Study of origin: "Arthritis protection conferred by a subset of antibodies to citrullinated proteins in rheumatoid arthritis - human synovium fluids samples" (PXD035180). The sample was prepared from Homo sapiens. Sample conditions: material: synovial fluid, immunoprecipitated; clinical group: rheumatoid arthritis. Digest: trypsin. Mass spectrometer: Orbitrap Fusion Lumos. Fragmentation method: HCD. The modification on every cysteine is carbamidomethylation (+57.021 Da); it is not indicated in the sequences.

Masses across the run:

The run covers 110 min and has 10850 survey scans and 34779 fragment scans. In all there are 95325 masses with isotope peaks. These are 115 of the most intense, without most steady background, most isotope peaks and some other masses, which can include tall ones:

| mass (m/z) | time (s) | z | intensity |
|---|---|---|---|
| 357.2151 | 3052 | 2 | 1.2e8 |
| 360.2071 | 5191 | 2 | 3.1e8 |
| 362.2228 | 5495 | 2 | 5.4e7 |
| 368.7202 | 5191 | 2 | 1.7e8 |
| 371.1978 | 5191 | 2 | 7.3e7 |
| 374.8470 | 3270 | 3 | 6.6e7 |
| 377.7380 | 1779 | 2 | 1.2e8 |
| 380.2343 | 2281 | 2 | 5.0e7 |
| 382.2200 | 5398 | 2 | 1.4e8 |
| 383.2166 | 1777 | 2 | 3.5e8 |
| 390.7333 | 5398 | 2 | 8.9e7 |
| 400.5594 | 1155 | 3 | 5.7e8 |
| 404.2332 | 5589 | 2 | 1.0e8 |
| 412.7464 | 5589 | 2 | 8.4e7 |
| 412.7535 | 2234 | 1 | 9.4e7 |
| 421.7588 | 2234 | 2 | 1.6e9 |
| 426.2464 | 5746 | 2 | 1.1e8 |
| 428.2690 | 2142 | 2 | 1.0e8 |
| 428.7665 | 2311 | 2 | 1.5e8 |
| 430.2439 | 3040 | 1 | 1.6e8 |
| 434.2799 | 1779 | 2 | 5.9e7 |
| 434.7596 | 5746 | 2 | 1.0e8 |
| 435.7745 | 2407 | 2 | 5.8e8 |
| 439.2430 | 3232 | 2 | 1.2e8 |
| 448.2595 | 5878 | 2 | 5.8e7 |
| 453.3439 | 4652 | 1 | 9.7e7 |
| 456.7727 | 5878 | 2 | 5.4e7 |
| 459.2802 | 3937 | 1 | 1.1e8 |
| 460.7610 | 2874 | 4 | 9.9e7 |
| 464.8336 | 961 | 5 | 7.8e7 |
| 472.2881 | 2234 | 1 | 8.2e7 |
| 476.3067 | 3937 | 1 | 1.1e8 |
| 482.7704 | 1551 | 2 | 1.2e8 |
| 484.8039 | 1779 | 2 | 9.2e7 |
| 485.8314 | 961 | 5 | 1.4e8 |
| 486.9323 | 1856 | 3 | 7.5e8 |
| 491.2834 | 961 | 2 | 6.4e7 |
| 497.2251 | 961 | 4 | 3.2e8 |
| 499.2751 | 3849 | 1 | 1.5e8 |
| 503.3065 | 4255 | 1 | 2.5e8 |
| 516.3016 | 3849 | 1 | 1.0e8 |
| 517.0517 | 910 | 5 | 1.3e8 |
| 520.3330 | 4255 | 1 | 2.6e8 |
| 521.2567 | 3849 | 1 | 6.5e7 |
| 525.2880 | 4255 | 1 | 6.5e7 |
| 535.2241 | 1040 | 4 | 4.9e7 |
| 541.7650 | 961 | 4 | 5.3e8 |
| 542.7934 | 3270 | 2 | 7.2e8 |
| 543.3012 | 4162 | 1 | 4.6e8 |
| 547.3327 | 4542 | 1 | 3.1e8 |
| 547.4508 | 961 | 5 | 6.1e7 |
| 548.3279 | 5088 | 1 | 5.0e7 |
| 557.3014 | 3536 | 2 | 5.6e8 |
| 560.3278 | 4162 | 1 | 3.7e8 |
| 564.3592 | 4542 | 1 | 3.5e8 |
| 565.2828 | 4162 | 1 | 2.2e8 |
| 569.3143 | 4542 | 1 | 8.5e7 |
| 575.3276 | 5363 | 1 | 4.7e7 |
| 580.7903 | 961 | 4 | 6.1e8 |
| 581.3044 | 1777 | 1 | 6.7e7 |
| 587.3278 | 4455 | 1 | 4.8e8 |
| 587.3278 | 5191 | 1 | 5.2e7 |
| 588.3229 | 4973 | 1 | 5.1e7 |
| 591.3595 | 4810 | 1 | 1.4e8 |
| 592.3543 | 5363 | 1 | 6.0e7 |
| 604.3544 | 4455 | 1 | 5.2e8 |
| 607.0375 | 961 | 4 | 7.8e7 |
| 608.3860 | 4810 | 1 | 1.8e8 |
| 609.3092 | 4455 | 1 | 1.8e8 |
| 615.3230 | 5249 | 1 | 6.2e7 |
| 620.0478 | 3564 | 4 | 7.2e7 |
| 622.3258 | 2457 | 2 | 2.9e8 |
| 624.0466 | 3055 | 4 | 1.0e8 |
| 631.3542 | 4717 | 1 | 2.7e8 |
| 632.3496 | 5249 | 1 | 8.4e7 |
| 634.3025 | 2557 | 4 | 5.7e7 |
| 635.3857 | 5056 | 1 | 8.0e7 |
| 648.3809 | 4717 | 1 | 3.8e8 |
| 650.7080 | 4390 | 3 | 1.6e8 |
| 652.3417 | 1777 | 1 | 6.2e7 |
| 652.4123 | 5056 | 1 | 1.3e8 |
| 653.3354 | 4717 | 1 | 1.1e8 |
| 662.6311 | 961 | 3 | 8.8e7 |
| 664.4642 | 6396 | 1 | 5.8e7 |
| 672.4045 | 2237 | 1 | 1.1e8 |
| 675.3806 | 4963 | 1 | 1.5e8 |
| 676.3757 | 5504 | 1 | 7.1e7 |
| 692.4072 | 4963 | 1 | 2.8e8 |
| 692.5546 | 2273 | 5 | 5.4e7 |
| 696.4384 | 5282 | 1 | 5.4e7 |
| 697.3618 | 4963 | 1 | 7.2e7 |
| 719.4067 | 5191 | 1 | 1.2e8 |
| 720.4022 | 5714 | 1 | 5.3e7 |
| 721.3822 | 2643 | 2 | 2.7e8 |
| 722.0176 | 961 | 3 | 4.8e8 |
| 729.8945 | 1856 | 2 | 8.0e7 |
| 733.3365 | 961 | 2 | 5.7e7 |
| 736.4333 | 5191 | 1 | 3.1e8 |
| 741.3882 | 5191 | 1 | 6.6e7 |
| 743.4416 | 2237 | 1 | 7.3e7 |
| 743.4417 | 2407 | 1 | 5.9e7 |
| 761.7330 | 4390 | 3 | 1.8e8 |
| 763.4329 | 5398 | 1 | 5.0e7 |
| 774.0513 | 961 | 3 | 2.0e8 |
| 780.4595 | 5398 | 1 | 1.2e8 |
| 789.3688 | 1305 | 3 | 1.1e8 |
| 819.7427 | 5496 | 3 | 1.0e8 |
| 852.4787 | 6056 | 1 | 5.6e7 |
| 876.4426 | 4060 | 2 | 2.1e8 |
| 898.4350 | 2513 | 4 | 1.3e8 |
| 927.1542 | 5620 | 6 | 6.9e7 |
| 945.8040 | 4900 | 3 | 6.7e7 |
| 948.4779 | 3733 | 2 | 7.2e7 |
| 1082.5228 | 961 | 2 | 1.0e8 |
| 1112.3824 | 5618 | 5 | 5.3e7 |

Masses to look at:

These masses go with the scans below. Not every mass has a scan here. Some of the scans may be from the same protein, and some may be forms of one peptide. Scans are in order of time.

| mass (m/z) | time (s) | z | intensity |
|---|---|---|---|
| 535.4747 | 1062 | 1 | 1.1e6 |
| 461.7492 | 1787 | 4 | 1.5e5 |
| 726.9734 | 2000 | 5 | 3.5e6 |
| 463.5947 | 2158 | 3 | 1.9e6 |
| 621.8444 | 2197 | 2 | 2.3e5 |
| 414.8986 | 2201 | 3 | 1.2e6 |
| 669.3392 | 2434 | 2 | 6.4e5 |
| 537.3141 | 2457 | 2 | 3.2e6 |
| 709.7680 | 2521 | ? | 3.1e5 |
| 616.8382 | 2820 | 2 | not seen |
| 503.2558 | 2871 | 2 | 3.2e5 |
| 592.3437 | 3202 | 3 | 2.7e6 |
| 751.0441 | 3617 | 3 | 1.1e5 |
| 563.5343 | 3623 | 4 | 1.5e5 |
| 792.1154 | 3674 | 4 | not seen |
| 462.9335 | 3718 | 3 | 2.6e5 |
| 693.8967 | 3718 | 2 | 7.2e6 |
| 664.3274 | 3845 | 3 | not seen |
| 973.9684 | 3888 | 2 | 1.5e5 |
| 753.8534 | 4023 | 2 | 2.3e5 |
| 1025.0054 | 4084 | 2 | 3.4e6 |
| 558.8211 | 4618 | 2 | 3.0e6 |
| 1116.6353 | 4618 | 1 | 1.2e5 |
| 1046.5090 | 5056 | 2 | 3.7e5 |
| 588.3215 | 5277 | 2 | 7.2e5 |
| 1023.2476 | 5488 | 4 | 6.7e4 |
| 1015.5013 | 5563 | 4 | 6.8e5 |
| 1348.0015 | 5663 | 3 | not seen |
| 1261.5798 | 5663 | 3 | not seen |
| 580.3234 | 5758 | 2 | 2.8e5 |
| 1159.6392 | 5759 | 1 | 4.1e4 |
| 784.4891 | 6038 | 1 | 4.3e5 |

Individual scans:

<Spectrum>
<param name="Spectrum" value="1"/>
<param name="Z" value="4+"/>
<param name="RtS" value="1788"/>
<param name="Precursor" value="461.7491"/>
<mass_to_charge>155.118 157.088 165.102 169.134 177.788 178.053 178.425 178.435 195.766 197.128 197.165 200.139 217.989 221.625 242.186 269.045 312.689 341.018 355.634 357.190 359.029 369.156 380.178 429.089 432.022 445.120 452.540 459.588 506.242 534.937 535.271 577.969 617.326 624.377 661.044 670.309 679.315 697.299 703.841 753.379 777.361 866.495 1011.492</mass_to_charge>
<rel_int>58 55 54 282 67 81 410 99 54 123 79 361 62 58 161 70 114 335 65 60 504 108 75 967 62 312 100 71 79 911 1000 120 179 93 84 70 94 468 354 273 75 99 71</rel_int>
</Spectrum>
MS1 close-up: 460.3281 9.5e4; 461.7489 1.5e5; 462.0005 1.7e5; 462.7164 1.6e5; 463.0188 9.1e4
Assignment: LKPVDGHCALESKYVK
How sure: 90%
Source protein: Factor VII-activating protease (HABP2, Q14520)
Marked peaks:
mz,ion
535.271,y(14)+++ iso1
534.937,y(14)+++
703.841,y(12)++
753.379,y(13)++
242.186,b(2)+
312.689,y(5)++
866.495,y(7)+
624.377,y(5)+

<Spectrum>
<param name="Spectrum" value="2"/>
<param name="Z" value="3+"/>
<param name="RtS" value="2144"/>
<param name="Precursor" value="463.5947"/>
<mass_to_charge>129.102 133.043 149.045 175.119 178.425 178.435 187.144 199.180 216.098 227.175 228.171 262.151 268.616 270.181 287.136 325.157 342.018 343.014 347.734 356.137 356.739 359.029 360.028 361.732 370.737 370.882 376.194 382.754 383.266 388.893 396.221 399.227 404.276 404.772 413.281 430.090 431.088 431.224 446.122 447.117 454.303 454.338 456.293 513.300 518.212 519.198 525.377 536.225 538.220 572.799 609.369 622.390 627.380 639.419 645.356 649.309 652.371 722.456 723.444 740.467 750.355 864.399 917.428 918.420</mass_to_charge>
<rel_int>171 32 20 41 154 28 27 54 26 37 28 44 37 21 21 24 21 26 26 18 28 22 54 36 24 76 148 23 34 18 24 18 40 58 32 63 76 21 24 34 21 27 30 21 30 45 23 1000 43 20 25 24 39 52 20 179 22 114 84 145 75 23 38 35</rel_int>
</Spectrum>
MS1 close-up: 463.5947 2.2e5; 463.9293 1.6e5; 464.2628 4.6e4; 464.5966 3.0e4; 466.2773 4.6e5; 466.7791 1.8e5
Assignment: VKLIANTLCNSR
How sure: 99%
Source protein: Factor VII-activating protease (HABP2, Q14520)
Marked peaks:
mz,ion
536.225,y(4)+
649.309,y(5)+
376.194,y(3)+
740.467,b(7)+
722.456,b(7)-H2O+
723.444,b(7)-NH3+
750.355,y(6)+
199.180,internal LI-CO
639.419,b(6)+
519.198,y(4)-NH3+
262.151,y(2)+
175.119,y(1)+
917.428,y(8)-H2O+
227.175,internal LI
268.616,y(4)++
361.732,b(7)-H2O++
133.043,imm C(cam)
518.212,y(4)-H2O+
228.171,b(2)+
454.338,b(4)+
216.098,internal NT
622.390,b(6)-NH3+
325.157,y(5)++
370.737,b(7)++
525.377,b(5)+
864.399,y(7)+
287.136,internal ANT
645.356,y(11)++

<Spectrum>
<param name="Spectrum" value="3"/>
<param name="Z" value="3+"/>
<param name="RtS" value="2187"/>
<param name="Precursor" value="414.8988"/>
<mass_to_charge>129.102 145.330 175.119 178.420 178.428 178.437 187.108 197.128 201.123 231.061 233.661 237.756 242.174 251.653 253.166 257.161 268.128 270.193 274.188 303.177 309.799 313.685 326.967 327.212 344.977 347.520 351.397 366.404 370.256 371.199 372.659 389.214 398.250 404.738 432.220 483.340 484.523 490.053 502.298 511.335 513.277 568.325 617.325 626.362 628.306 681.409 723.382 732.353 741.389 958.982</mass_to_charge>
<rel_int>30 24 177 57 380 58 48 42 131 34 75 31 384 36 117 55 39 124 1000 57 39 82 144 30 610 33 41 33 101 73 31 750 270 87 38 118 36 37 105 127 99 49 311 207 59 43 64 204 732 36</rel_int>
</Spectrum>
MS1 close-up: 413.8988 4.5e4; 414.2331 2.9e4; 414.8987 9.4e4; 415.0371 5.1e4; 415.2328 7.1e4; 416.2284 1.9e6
Assignment: IRQIDDIDVR
How sure: 99%
Source protein: Apolipoprotein B-100 (APOB, P04114)
Marked peaks:
mz,ion
274.188,y(2)+
389.214,y(3)+
741.389,b(6)+
617.325,y(5)+
398.250,b(3)+
626.362,b(5)+
732.353,y(6)+
175.119,y(1)+
511.335,b(4)+
270.193,b(2)+
483.340,a(4)+
253.166,b(2)-NH3+
502.298,y(4)+
370.256,a(3)+
513.277,internal RQID
313.685,b(5)++
371.199,b(6)++
723.382,b(6)-H2O+
257.161,y(2)-NH3+
251.653,y(4)++
231.061,internal DD

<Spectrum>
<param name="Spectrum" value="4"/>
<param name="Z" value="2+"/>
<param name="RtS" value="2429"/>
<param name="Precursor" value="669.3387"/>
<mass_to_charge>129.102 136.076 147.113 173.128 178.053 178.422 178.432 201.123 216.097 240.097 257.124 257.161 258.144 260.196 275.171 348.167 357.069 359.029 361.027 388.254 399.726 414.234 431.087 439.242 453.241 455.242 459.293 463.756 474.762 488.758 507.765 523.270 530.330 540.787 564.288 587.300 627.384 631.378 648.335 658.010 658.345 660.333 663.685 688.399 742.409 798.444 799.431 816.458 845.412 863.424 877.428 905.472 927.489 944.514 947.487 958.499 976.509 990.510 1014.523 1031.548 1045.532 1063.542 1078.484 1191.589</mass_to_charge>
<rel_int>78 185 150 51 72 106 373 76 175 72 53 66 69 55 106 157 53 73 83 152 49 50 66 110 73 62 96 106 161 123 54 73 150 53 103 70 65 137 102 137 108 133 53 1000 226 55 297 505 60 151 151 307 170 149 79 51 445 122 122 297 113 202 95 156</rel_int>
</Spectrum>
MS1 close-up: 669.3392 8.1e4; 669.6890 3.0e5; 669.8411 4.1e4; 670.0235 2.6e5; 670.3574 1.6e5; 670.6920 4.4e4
Assignment: ISQKGLDYASQQ
How sure: 99%
Source protein: Bactericidal permeability-increasing protein (BPI, P17213)
Marked peaks:
mz,ion
976.509,b(9)+
905.472,b(8)+
742.409,b(7)+
1063.542,b(10)+
136.076,imm Y
660.333,prec-H2O++
488.758,b(9)++
1045.532,b(10)-H2O+
201.123,b(2)+
453.241,b(8)++
523.270,b(10)-H2O++
587.300,b(11)-H2O++
627.384,b(6)+
257.124,y(2)-H2O+
958.499,b(9)-H2O+
173.128,a(2)+
414.234,internal KGLD

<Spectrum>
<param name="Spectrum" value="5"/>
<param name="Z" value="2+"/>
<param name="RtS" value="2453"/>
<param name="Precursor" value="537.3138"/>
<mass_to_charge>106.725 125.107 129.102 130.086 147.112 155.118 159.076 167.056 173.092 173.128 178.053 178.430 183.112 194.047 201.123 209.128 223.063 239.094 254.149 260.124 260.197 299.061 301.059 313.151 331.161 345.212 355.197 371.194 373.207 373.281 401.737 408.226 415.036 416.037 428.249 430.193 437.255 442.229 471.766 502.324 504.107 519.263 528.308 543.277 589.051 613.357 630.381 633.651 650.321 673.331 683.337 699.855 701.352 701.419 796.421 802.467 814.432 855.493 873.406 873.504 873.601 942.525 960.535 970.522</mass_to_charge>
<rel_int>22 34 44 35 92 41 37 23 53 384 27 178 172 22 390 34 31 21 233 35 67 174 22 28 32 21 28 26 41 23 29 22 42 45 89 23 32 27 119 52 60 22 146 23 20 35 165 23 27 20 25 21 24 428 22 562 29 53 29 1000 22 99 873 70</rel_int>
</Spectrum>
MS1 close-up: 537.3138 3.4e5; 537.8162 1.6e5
Assignment: LSATAQEIIK
How sure: 99%
Source protein: Apolipoprotein B-100 (APOB, P04114)
Marked peaks:
mz,ion
873.504,y(8)+
960.535,y(9)+
802.467,y(7)+
701.419,y(6)+
201.123,b(2)+
173.128,a(2)+
254.149,b(3)-H2O+
183.112,b(2)-H2O+
630.381,y(5)+
528.308,prec-H2O++
471.766,y(9)-H2O++
942.525,y(9)-H2O+
147.112,y(1)+
428.249,y(8)-H2O++
260.197,y(2)+
855.493,y(8)-H2O+
173.092,internal AT
502.324,y(4)+
129.102,y(1)-H2O+
373.207,b(4)+
159.076,internal SA
260.124,internal SAT
613.357,y(5)-NH3+
130.086,y(1)-NH3+
437.255,y(8)++
331.161,internal SATA
814.432,b(8)+
401.737,y(7)++
355.197,b(4)-H2O+
442.229,internal AQEI
371.194,internal QEI
683.337,b(7)-H2O+
701.352,b(7)+
373.281,y(3)+
430.193,internal TAQE
796.421,b(8)-H2O+
345.212,a(4)+

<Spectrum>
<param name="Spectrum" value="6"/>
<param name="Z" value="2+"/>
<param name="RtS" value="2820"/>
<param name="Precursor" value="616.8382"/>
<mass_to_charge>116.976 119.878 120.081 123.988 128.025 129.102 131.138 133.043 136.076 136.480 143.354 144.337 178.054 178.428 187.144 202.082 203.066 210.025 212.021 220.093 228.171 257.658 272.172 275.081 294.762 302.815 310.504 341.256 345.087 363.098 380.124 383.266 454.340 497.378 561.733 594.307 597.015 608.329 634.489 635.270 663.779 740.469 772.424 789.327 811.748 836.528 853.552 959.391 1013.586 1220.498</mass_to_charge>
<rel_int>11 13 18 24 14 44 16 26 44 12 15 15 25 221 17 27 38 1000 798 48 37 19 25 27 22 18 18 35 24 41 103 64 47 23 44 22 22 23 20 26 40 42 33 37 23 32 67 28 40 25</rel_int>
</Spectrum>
Compared with scan 2, the neutral mass is about 156.10 Da lighter. The peaks in common include scan 2's b(2)+, b(4)+ and b(7)+. Shifted by that mass: scan 2's y(3)+ to 220.093 (y(2)+ here), y(4)+ to 380.124 (y(3)+ here).
Assignment: VKLIANTLCNS
How sure: 99%
Source protein: Factor VII-activating protease (HABP2, Q14520)
Marked peaks:
mz,ion
380.124,y(3)+
853.552,b(8)+
220.093,y(2)+
454.340,b(4)+
740.469,b(7)+
363.098,y(3)-NH3+
1013.586,b(9)+
203.066,y(2)-NH3+
228.171,b(2)+
341.256,b(3)+
836.528,b(8)-NH3+
202.082,y(2)-H2O+
133.043,imm C(cam)
608.329,prec-NH3++

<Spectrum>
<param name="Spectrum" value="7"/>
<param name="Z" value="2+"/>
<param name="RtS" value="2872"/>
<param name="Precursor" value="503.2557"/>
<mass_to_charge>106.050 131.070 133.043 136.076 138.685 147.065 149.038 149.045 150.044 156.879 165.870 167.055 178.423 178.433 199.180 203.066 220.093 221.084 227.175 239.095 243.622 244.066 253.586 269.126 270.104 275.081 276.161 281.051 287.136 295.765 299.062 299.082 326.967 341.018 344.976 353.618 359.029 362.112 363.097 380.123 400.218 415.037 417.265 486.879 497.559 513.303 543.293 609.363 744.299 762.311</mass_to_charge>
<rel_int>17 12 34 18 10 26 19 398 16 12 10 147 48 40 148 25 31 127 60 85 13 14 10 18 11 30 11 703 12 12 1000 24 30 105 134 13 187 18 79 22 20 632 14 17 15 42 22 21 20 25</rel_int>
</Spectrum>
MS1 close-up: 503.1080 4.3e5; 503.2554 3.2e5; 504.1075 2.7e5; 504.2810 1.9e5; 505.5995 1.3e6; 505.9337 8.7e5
Compared with scan 6, this peptide measures about 227.17 Da lighter. Recurring here: that scan's y(2)+ and y(3)+. Moved by the same mass: that scan's b(4)+ to 227.175 (b(2)+ here), b(7)+ to 513.303 (b(5)+ here).
Assignment: LIANTLCNS
How sure: 85%
Source protein: Factor VII-activating protease (HABP2, Q14520)
Marked peaks:
mz,ion
199.180,a(2)+
363.097,y(3)-NH3+
227.175,b(2)+
513.303,b(5)+
133.043,imm C(cam)
220.093,y(2)+
203.066,y(2)-NH3+
762.311,y(7)-NH3+
380.123,y(3)+
609.363,b(6)-NH3+
362.112,y(3)-H2O+
106.050,y(1)+

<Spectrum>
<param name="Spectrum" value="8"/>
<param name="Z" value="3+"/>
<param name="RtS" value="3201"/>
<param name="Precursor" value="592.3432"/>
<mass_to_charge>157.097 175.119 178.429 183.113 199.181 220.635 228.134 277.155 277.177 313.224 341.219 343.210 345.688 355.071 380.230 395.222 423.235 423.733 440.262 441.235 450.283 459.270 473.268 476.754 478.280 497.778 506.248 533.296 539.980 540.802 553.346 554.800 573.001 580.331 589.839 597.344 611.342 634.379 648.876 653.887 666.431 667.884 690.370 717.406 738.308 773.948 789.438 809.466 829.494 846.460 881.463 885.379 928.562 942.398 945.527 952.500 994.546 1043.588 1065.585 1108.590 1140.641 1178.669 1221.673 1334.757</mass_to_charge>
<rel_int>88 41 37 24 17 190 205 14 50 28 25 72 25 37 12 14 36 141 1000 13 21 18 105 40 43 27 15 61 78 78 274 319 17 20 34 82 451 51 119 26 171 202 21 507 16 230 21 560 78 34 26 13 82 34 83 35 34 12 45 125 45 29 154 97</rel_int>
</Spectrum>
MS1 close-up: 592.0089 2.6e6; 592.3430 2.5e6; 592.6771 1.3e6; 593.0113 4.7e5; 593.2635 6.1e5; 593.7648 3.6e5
Assignment: GVALHRPDVYLLPPAR isolated at M+1
How sure: 90%
Source protein: Immunoglobulin heavy constant mu (IGHM, P01871) (or a close relative)
Marked peaks:
mz,ion
440.262,y(4)+
809.466,y(14)++
717.406,y(12)++
611.342,b(11)++
554.800,b(10)++
553.346,y(5)+
773.948,y(13)++
228.134,b(3)+
667.884,b(12)++
220.635,y(4)++
666.431,y(6)+
1221.673,b(11)+
423.733,b(8)++
1108.590,b(10)+
648.876,y(11)++
473.268,b(9)++
1334.757,b(12)+
157.097,b(2)+
945.527,b(9)+
928.562,y(8)+
539.980,y(14)+++
829.494,y(7)+
343.210,y(3)+
634.379,b(6)+
277.177,y(5)++
1140.641,y(10)+
478.280,b(5)+
175.119,y(1)+
423.235,y(4)-NH3+
846.460,b(8)+
313.224,a(4)+
341.219,b(4)+
450.283,a(5)+
573.001,y(15)+++
506.248,internal HRPD
277.155,internal YL
1043.588,y(9)+

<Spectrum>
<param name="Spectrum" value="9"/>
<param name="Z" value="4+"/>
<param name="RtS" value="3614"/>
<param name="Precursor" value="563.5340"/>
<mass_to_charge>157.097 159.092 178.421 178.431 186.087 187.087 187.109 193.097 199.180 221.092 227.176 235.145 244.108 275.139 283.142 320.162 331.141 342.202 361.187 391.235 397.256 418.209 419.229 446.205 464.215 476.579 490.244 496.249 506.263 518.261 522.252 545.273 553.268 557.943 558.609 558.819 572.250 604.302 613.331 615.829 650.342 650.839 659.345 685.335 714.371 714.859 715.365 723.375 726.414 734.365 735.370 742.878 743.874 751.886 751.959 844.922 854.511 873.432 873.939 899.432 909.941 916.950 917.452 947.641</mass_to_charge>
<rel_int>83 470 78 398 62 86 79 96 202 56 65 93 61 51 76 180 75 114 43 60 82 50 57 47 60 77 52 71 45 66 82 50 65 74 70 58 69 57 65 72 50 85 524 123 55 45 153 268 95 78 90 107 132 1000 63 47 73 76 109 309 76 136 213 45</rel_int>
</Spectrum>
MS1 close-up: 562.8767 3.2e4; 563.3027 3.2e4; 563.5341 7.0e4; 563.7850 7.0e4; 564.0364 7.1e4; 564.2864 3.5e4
Assignment: VGYVSGWGQSDNFKLTDHLK
How sure: 99%
Source protein: Haptoglobin-related protein (HPR, P00739)
Marked peaks:
mz,ion
751.886,y(13)++
659.345,y(11)++
159.092,imm W
723.375,y(12)++
917.452,y(16)++ iso1
320.162,b(3)+
916.950,y(16)++
873.939,y(15)++ iso1
742.878,y(13)-H2O++
193.097,internal GY-CO
726.414,y(6)+
157.097,b(2)+
397.256,y(3)+
187.109,internal VS
873.432,y(15)++
331.141,internal SGW
854.511,y(7)+
615.829,y(10)++
613.331,y(5)+
186.087,internal GQ
244.108,internal GW
391.235,a(4)+
419.229,b(4)+
221.092,internal GY
714.371,y(12)-H2O++
545.273,b(6)-H2O+
650.342,y(11)-H2O++
844.922,y(14)++
506.263,b(5)+
714.859,y(12)-NH3++

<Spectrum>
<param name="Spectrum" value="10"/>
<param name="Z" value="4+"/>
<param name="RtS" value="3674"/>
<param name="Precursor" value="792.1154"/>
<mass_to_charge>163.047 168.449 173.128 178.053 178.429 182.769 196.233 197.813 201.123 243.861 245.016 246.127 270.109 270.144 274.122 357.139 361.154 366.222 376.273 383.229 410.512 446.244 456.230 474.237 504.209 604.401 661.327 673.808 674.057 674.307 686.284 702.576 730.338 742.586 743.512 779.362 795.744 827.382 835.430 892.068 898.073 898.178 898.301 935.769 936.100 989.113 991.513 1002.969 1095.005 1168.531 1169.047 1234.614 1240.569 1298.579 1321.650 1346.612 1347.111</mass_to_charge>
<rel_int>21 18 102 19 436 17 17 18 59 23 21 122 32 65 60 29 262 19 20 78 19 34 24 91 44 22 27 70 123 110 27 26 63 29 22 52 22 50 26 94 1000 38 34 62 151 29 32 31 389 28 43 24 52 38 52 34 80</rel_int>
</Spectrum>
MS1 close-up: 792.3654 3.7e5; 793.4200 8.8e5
Assignment: TVCLPDGSFPSGSECHISGWGVTETGKGSR
How sure: 90%
Source protein: Factor VII-activating protease (HABP2, Q14520)
Marked peaks:
mz,ion
898.073,y(26)+++
1095.005,y(21)++
361.154,b(3)+
936.100,y(27)+++ iso1
246.127,internal CL-CO
173.128,a(2)+
474.237,b(4)+
1347.111,y(26)++ iso1
730.338,y(21)+++
935.769,y(27)+++
274.122,internal CL
201.123,b(2)+
1321.650,y(13)+
1240.569,y(24)++
779.362,y(22)+++
827.382,y(24)+++
504.209,internal PDGSF
446.244,a(4)+
1346.612,y(26)++
991.513,y(10)+
270.109,internal PDG
1002.969,y(19)++
357.139,internal PDGS
989.113,y(28)+++
1168.531,y(22)++
661.327,y(13)++
835.430,y(8)+
1234.614,y(12)+
456.230,b(4)-H2O+

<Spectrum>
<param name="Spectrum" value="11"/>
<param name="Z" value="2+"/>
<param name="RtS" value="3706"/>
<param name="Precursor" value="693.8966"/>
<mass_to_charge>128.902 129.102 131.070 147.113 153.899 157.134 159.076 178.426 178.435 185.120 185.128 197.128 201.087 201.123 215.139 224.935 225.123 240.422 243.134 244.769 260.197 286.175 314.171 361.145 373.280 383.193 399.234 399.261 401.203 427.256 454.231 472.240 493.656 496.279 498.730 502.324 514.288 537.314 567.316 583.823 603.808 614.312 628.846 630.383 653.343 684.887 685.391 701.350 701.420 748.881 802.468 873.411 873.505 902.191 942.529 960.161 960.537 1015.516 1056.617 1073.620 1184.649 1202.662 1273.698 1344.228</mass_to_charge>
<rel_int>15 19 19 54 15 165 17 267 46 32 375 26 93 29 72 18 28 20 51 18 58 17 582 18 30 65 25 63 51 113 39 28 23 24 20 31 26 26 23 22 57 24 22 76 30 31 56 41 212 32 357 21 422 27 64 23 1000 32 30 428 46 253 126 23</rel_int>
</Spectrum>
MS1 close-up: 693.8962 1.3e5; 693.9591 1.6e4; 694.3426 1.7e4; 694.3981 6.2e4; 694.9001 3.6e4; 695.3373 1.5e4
Relative to scan 5, this peptide measures about 313.17 Da heavier. Shared peaks include scan 5's y(2)+, y(3)+, y(4)+, y(5)+, y(6)+, y(7)+, y(8)+ and y(9)+. Shifted by that mass: that scan's b(2)+ to 514.288 (b(5)+ here).
Assignment: IAELSATAQEIIK
How sure: 99%
Source protein: Apolipoprotein B-100 (APOB, P04114)
Marked peaks:
mz,ion
960.537,y(9)+
314.171,b(3)+
1073.620,y(10)+
873.505,y(8)+
185.128,b(2)+
802.468,y(7)+
1202.662,y(11)+
701.420,y(6)+
157.134,a(2)+
1273.698,y(12)+
427.256,b(4)+
201.087,internal AE
630.383,y(5)+
215.139,internal EL-CO
942.529,y(9)-H2O+
399.261,a(4)+
260.197,y(2)+
147.113,y(1)+
401.203,internal AELS
243.134,internal EL
1184.649,y(11)-H2O+
502.324,y(4)+
684.887,prec-H2O++
373.280,y(3)+
201.123,internal LS
225.123,internal EL-H2O
537.314,y(10)++
514.288,b(5)+
496.279,b(5)-H2O+
567.316,b(6)-H2O+
628.846,y(12)-NH3++
129.102,y(1)-H2O+
286.175,a(3)+
159.076,internal SA

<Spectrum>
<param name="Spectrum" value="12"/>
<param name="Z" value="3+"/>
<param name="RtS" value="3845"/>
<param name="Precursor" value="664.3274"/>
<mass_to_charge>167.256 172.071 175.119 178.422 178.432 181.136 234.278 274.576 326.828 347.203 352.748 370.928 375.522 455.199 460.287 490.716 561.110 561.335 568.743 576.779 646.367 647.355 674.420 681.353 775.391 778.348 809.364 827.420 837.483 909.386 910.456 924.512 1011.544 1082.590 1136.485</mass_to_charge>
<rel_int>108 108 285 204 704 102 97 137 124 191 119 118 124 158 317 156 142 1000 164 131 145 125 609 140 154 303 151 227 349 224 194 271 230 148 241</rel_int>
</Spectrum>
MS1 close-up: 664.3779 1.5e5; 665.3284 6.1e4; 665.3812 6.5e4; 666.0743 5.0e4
Assignment: (+43.01)-QSNNKYMASSYLTLTAR
How sure: 90%
Marked peaks:
mz,ion
561.335,y(5)+
674.420,y(6)+
837.483,y(7)+
460.287,y(4)+
778.348,b(6)+
175.119,y(1)+
924.512,y(8)+
1136.485,b(10)-H2O+
1011.544,y(9)+
909.386,b(7)+
910.456,y(16)++
347.203,y(3)+
568.743,b(10)-H2O++
455.199,b(7)++
490.716,b(8)++
1082.590,y(10)+
172.071,b(1)+

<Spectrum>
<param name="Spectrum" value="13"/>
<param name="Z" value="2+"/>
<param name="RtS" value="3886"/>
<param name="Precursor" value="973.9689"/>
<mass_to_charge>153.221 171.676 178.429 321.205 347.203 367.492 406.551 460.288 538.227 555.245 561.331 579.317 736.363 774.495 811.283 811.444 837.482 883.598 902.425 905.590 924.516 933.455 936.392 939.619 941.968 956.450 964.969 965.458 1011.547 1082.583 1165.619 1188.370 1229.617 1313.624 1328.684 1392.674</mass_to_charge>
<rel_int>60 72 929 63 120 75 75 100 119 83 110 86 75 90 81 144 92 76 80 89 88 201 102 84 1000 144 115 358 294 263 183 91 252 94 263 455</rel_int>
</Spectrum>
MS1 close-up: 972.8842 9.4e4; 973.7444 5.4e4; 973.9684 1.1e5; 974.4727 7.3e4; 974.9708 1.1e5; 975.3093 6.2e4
Relative to scan 12, this peptide measures about 44.04 Da lighter. Shared peaks include that scan's y(3)+, y(4)+, y(5)+, y(7)+, y(8)+, y(9)+ and y(10)+.
Assignment: (-17.03)-QSNNKYM(+15.99)ASSYLTLTAR
How sure: 99%
Marked peaks:
mz,ion
941.968,prec-CH4SO++
1392.674,y(12)+
965.458,prec-NH3++
1011.547,y(9)+
1328.684,y(12)-CH4SO+
1082.583,y(10)+
1229.617,y(11)+
1165.619,y(11)-CH4SO+
347.203,y(3)+
538.227,b(5)-NH3+
964.969,prec-H2O++
561.331,y(5)+
936.392,b(8)+
460.288,y(4)+
837.482,y(7)+
924.516,y(8)+
555.245,b(5)+

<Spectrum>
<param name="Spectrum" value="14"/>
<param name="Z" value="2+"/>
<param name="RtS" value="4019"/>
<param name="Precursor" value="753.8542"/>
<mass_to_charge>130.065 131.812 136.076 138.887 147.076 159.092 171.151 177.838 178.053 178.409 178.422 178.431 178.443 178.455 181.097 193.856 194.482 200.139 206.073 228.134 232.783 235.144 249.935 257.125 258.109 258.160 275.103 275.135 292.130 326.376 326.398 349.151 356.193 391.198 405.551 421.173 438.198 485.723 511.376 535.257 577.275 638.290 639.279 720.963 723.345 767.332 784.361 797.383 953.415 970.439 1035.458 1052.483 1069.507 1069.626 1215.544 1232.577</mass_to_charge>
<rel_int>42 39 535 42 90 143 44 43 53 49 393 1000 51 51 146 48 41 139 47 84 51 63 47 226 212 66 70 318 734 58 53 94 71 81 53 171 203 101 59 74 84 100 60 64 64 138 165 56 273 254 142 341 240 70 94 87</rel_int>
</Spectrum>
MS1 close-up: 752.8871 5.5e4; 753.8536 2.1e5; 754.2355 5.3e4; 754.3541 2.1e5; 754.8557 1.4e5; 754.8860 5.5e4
Assignment: NLQNNAEWVYQGA
How sure: 99%
Source protein: Apolipoprotein B-100 (APOB, P04114)
Marked peaks:
mz,ion
292.130,internal YQ
136.076,imm Y
1052.483,b(9)-NH3+
275.135,y(3)+
953.415,b(8)-NH3+
970.439,b(8)+
1069.507,b(9)+
257.125,y(3)-H2O+
258.109,y(3)-NH3+
438.198,y(4)+
421.173,y(4)-NH3+
784.361,b(7)+
159.092,imm W
200.139,a(2)+
767.332,b(7)-NH3+
638.290,b(6)-NH3+
1215.544,b(10)-NH3+
349.151,internal YQG
147.076,y(2)+
1232.577,b(10)+
228.134,b(2)+
577.275,internal WVYQ
391.198,internal VYQ
356.193,b(3)+
723.345,y(6)+

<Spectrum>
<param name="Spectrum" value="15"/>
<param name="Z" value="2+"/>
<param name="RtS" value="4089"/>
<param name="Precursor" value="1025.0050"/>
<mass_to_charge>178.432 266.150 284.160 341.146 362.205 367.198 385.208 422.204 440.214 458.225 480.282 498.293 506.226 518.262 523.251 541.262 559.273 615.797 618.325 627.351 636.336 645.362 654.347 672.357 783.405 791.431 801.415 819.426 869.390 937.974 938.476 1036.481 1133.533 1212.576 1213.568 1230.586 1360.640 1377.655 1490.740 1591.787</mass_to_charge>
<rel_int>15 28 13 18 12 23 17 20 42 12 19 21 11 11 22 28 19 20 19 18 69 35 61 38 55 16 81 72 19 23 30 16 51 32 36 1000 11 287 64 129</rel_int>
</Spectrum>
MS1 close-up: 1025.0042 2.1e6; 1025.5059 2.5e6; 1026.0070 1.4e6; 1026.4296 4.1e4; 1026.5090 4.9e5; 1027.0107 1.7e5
Assignment: SSPSVTLFPPSSEELETNK
How sure: 90%
Marked peaks:
mz,ion
1230.586,y(11)+
1377.655,y(12)+
1591.787,y(14)+
801.415,b(8)-H2O+
819.426,b(8)+
1490.740,y(13)+
654.347,b(7)-H2O+
1133.533,y(10)+
440.214,b(5)-H2O+
672.357,b(7)+
1213.568,y(11)-NH3+
645.362,internal PSVTLF
1212.576,y(11)-H2O+
938.476,y(17)++ iso1
541.262,b(6)-H2O+
266.150,internal PSV-H2O
937.974,y(17)++
498.293,internal PSVTL
615.797,y(11)++
559.273,b(6)+
341.146,b(4)-H2O+
385.208,internal PSVT
1036.481,y(9)+
791.431,a(8)+
284.160,internal PSV
362.205,y(3)+
458.225,b(5)+
1360.640,y(12)-NH3+

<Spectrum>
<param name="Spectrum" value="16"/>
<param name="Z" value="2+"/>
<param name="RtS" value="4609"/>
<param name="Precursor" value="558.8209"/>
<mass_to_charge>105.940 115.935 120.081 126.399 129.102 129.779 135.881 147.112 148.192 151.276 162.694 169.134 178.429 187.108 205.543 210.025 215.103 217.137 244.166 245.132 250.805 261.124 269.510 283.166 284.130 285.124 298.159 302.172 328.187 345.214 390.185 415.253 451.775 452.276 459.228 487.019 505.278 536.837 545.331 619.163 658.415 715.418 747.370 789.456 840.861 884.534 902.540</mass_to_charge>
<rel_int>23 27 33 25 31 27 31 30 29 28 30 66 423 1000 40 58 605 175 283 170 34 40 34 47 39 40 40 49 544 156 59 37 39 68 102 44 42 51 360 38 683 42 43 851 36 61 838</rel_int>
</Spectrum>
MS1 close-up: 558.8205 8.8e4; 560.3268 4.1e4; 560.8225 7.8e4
Assignment: DVLMISLTPK
How sure: 99%
Marked peaks:
mz,ion
187.108,a(2)+
789.456,y(7)+
902.540,y(8)+
658.415,y(6)+
215.103,b(2)+
328.187,b(3)+
545.331,y(5)+
244.166,y(2)+
217.137,internal LM-CO
245.132,internal LM
345.214,y(3)+
459.228,b(4)+
884.534,y(8)-H2O+
302.172,internal SLT
451.775,y(8)++
415.253,internal ISLT
129.102,y(1)-H2O+
147.112,y(1)+

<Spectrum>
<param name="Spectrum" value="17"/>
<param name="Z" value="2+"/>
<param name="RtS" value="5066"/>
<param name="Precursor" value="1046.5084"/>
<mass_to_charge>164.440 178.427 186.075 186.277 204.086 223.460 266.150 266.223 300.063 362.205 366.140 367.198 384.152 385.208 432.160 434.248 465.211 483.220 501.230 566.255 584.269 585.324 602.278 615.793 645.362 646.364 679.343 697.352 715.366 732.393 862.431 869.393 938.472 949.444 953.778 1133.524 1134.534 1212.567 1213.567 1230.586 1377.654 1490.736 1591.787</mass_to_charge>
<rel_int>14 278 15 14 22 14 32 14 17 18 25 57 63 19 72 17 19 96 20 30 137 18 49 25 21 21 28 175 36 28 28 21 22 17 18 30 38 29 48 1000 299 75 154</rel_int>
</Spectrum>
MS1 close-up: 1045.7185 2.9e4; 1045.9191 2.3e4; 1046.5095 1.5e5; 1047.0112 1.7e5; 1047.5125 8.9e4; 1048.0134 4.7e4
Assignment: (+43.01)-SSPSVTLFPPSSEELETNK
How sure: 35%
Marked peaks:
mz,ion
1230.586,b(12)+
1377.654,y(12)+
697.352,b(7)-H2O+
1591.787,y(14)+
584.269,b(6)-H2O+
483.220,b(5)-H2O+
1490.736,y(13)+
384.152,b(4)-H2O+
602.278,b(6)+
1213.567,y(11)-NH3+
1134.534,y(10)+ iso1
715.366,b(7)+
1133.524,y(10)+
862.431,b(8)+
615.793,y(11)++
645.362,internal PSVTLF
501.230,b(5)+
385.208,internal PSVT
362.205,y(3)+
949.444,y(8)+

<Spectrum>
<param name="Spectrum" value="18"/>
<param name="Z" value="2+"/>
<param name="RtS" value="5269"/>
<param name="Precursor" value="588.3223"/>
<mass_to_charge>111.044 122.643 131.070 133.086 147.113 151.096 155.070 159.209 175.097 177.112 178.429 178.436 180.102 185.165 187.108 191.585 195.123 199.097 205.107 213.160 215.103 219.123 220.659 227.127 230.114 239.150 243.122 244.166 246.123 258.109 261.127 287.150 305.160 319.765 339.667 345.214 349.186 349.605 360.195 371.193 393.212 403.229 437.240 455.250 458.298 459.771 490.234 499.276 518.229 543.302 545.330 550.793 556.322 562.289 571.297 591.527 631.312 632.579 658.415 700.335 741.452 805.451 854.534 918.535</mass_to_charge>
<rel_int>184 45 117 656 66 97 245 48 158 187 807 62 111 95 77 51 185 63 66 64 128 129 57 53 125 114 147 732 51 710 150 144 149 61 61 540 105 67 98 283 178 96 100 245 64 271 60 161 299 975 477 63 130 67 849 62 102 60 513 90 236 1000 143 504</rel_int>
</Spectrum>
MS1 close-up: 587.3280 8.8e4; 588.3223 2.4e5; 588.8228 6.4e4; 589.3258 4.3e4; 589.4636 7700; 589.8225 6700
Compared with scan 16, this peptide measures about 59.00 Da heavier. Recurring here: scan 16's y(1)+, y(2)+, y(3)+, y(5)+ and y(6)+. Moved by the same mass: scan 16's b(4)+ to 518.229.
Assignment: (+43.01)-DVLM(+15.99)ISLTPK
How sure: 70%
Marked peaks:
mz,ion
805.451,y(7)+
244.166,y(2)+
258.109,b(2)+
345.214,y(3)+
658.415,y(6)+
918.535,y(8)+
545.330,y(5)+
518.229,b(4)+
371.193,b(3)+
459.771,y(8)++
741.452,y(7)-CH4SO+
261.127,internal LM(+15.99)
854.534,y(8)-CH4SO+
556.322,prec-CH4SO++
230.114,a(2)+
631.312,b(5)+
360.195,internal VLM(+15.99)
403.229,y(7)++
185.165,internal VL-CO
700.335,b(6)-H2O+
147.113,y(1)+
213.160,internal VL
458.298,y(4)+
490.234,a(4)+

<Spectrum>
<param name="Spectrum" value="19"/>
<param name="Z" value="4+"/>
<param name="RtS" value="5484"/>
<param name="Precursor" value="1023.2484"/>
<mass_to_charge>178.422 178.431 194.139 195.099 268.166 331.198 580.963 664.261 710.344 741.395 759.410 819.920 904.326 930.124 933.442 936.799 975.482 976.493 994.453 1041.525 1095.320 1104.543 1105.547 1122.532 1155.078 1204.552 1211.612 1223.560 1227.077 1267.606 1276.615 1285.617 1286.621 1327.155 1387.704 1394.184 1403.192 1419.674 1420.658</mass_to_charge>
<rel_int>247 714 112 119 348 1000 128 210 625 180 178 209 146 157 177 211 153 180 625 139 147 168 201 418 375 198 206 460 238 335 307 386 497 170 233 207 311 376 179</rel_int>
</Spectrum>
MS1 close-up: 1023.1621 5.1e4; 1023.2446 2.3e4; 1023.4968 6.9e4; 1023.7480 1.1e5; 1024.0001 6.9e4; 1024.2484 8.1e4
Assignment: ATLVCTITDFYPGVVTVDW(+31.99)KVDGTPVTQGM(+15.99)ETTQPSK
How sure: 35%
Marked peaks:
mz,ion
331.198,y(3)+
710.344,y(13)++
994.453,y(9)+
1286.621,b(11)+ iso1
1223.560,y(11)+
1285.617,b(11)+
1419.674,y(13)+
268.166,b(3)-H2O+
1267.606,b(11)-H2O+
1403.192,y(26)++
1276.615,y(23)++
1227.077,y(22)++
1394.184,y(26)-H2O++
1105.547,b(10)-H2O+ iso1
741.395,b(7)-H2O+
976.493,b(9)+ iso1
759.410,b(7)+
1327.155,b(24)-H2O++
1104.543,b(10)-H2O+
975.482,b(9)+

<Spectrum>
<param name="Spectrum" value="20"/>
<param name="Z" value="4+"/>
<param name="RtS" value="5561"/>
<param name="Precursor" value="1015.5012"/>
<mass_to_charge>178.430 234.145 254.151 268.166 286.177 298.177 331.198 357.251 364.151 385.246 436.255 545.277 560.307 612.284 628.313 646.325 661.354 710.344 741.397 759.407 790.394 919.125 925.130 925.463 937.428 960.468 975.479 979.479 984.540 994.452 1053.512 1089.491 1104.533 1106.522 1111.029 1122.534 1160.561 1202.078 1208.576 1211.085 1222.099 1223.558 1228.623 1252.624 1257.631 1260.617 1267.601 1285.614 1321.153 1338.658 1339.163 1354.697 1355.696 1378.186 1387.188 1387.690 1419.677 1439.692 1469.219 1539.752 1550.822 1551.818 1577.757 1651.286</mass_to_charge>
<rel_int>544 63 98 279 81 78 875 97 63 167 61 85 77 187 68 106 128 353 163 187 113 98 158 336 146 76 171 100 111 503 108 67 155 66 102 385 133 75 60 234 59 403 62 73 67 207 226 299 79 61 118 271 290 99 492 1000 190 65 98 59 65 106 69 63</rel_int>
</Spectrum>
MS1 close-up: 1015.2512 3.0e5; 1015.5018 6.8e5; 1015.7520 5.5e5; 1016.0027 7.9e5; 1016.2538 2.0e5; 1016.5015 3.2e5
Assignment: ATLVCTITDFYPGVVTVDWKVDGTPVTQGM(+15.99)ETTQPSK isolated at M+1
How sure: 99%
Marked peaks:
mz,ion
1387.690,y(26)++ iso1
331.198,y(3)+
994.452,y(9)+
1387.188,y(26)++
1223.558,y(11)+
710.344,y(13)++
925.463,y(26)+++ iso1
1285.614,b(11)+
268.166,b(3)-H2O+
1211.085,y(22)++
1267.601,b(11)-H2O+
1260.617,y(23)++
1419.677,y(13)+
612.284,y(11)++
759.407,b(7)+
975.479,b(9)+
385.246,b(4)+
741.397,b(7)-H2O+
925.130,y(26)+++
1104.533,b(10)-H2O+
937.428,y(8)+
1160.561,y(21)++
661.354,y(6)+
1339.163,y(25)++ iso1
790.394,y(7)+
1053.512,y(19)++
646.325,b(6)+
1111.029,y(20)++
979.479,y(27)+++
1378.186,y(26)-H2O++
254.151,internal PGV
357.251,a(4)+
545.277,b(5)+
286.177,b(3)+
298.177,internal TPV
560.307,y(5)+
960.468,y(18)++
1202.078,y(22)-H2O++
1577.757,y(15)+
628.313,b(6)-H2O+
1439.692,b(13)+
364.151,internal TDF
234.145,y(2)+
1228.623,y(23)-CH4SO++
1338.658,y(25)++

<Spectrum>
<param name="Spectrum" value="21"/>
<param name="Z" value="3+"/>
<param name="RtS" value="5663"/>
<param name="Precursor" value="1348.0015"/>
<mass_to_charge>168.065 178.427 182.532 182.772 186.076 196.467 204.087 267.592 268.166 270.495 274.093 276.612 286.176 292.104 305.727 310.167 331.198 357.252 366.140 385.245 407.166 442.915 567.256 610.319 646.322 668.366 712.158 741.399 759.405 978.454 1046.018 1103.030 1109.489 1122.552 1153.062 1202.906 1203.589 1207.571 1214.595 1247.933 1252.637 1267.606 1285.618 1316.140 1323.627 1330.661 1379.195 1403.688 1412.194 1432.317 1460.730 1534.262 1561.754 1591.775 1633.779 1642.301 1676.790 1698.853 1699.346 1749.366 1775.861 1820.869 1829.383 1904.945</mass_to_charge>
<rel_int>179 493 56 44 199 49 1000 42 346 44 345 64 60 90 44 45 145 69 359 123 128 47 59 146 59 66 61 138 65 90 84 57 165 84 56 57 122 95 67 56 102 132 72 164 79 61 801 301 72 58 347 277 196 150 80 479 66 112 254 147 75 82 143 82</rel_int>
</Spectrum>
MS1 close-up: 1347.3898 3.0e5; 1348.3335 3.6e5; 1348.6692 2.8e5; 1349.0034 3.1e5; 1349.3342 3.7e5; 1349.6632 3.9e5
Assignment: ATLVCTITDFYPGVVTVDWKVDGTPVTQGMETTQPSK
How sure: 99%
Marked peaks:
mz,ion
1379.195,y(26)++
1642.301,y(30)++
1460.730,y(27)++
268.166,b(3)-H2O+
1403.688,y(13)+
1534.262,y(28)++
1699.346,y(31)++ iso1
1561.754,y(15)+
1591.775,y(29)++
1749.366,y(32)++
331.198,y(3)+
1829.383,y(33)++
741.399,b(7)-H2O+
1267.606,b(11)-H2O+
385.245,b(4)+
1698.853,y(31)++
1252.637,y(23)++
1207.571,y(11)+
978.454,y(9)+
1122.552,b(10)+
1904.945,b(35)++
1820.869,y(33)-NH3++
1633.779,y(30)-NH3++
1775.861,y(17)+
1285.618,b(11)+
357.252,a(4)+
1676.790,y(16)+
759.405,b(7)+
1330.661,y(25)++
286.176,b(3)+
646.322,b(6)+
1103.030,y(20)++

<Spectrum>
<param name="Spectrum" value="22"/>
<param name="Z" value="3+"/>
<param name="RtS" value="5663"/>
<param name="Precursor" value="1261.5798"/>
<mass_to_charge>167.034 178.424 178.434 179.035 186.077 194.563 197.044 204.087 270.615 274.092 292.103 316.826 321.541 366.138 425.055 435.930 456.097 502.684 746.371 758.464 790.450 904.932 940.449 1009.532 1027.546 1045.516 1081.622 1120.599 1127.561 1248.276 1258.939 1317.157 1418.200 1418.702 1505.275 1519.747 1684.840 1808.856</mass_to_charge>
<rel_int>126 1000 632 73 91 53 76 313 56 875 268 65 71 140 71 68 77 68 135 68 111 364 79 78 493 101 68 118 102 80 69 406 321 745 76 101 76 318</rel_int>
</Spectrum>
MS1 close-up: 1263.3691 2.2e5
Assignment: unassigned

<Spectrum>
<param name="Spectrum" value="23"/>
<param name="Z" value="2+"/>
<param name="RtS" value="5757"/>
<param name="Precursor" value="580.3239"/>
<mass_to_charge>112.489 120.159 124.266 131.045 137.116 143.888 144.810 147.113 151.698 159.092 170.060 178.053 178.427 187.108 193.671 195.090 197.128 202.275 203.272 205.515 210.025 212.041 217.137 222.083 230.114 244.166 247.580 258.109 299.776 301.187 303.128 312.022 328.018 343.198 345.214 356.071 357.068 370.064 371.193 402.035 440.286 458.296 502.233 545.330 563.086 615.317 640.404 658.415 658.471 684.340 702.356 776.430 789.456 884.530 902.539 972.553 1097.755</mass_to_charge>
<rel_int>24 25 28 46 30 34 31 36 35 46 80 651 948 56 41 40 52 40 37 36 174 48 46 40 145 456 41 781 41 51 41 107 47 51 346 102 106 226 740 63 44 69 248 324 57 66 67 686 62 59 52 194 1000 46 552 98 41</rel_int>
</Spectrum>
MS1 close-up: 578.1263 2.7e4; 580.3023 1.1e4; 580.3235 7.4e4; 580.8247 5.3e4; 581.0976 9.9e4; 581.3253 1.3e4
Compared with scan 16, the neutral mass is about 43.01 Da heavier. The peaks in common include that scan's y(1)+, y(2)+, y(3)+, y(5)+, y(6)+, y(7)+ and y(8)+. Shifted by that mass: that scan's b(2)+ to 258.109, b(3)+ to 371.193, b(4)+ to 502.233.
Assignment: (+43.01)-DVLMISLTPK
How sure: 85%
Marked peaks:
mz,ion
789.456,y(7)+
258.109,b(2)+
371.193,b(3)+
658.415,y(6)+
902.539,y(8)+
244.166,y(2)+
345.214,y(3)+
545.330,y(5)+
502.233,b(4)+
230.114,a(2)+
458.296,y(4)+
640.404,y(6)-H2O+
615.317,b(5)+
684.340,b(6)-H2O+
702.356,b(6)+
343.198,a(3)+
131.045,a(1)+
884.530,y(8)-H2O+
440.286,y(4)-H2O+
147.113,y(1)+

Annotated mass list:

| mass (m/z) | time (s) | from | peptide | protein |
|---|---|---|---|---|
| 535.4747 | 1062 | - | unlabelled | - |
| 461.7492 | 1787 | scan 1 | LKPVDGHCALESKYVK | HABP2 |
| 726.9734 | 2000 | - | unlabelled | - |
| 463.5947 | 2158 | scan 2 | VKLIANTLCNSR | HABP2 |
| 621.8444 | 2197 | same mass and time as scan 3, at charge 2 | IRQIDDIDVR | APOB |
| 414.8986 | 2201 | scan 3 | IRQIDDIDVR | APOB |
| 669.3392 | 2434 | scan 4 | ISQKGLDYASQQ | BPI |
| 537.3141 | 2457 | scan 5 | LSATAQEIIK | APOB |
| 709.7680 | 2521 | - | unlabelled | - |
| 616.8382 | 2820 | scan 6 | VKLIANTLCNS | HABP2 |
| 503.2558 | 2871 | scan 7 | LIANTLCNS | HABP2 |
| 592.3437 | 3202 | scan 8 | GVALHRPDVYLLPPAR isolated at M+1 | IGHM (or a close relative) |
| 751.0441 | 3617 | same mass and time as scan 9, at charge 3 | VGYVSGWGQSDNFKLTDHLK | HPR |
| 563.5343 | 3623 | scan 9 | VGYVSGWGQSDNFKLTDHLK | HPR |
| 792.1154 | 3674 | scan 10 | TVCLPDGSFPSGSECHISGWGVTETGKGSR | HABP2 |
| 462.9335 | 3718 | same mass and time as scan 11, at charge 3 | IAELSATAQEIIK | APOB |
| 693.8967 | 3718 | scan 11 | IAELSATAQEIIK | APOB |
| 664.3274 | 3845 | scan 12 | (+43.01)-QSNNKYMASSYLTLTAR | - |
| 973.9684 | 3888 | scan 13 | (-17.03)-QSNNKYM(+15.99)ASSYLTLTAR | - |
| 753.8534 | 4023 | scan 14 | NLQNNAEWVYQGA | APOB |
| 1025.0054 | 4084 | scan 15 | SSPSVTLFPPSSEELETNK | - |
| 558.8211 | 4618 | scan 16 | DVLMISLTPK | - |
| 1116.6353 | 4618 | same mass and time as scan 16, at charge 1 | DVLMISLTPK | - |
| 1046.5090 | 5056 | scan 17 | (+43.01)-SSPSVTLFPPSSEELETNK (only a guess) | - |
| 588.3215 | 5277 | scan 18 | (+43.01)-DVLM(+15.99)ISLTPK (uncertain) | - |
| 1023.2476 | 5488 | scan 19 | ATLVCTITDFYPGVVTVDW(+31.99)KVDGTPVTQGM(+15.99)ETTQPSK (only a guess) | - |
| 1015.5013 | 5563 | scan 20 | ATLVCTITDFYPGVVTVDWKVDGTPVTQGM(+15.99)ETTQPSK isolated at M+1 | - |
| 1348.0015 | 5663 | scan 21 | ATLVCTITDFYPGVVTVDWKVDGTPVTQGMETTQPSK | - |
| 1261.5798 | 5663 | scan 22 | unlabelled | - |
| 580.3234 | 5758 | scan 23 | (+43.01)-DVLMISLTPK | - |
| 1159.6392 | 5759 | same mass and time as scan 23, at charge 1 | (+43.01)-DVLMISLTPK | - |
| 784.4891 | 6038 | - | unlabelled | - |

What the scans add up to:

- Scans 1, 2, 6, 7 and 10: 5 peptides of Factor VII-activating protease (HABP2, Q14520). These scans cover residues 417-462 and 469-480 of its 560 residues.
- Scans 3, 5, 11 and 14: 4 peptides of Apolipoprotein B-100 (APOB, P04114). These scans cover residues 4107-4129 and 4466-4478 of its 4563 residues.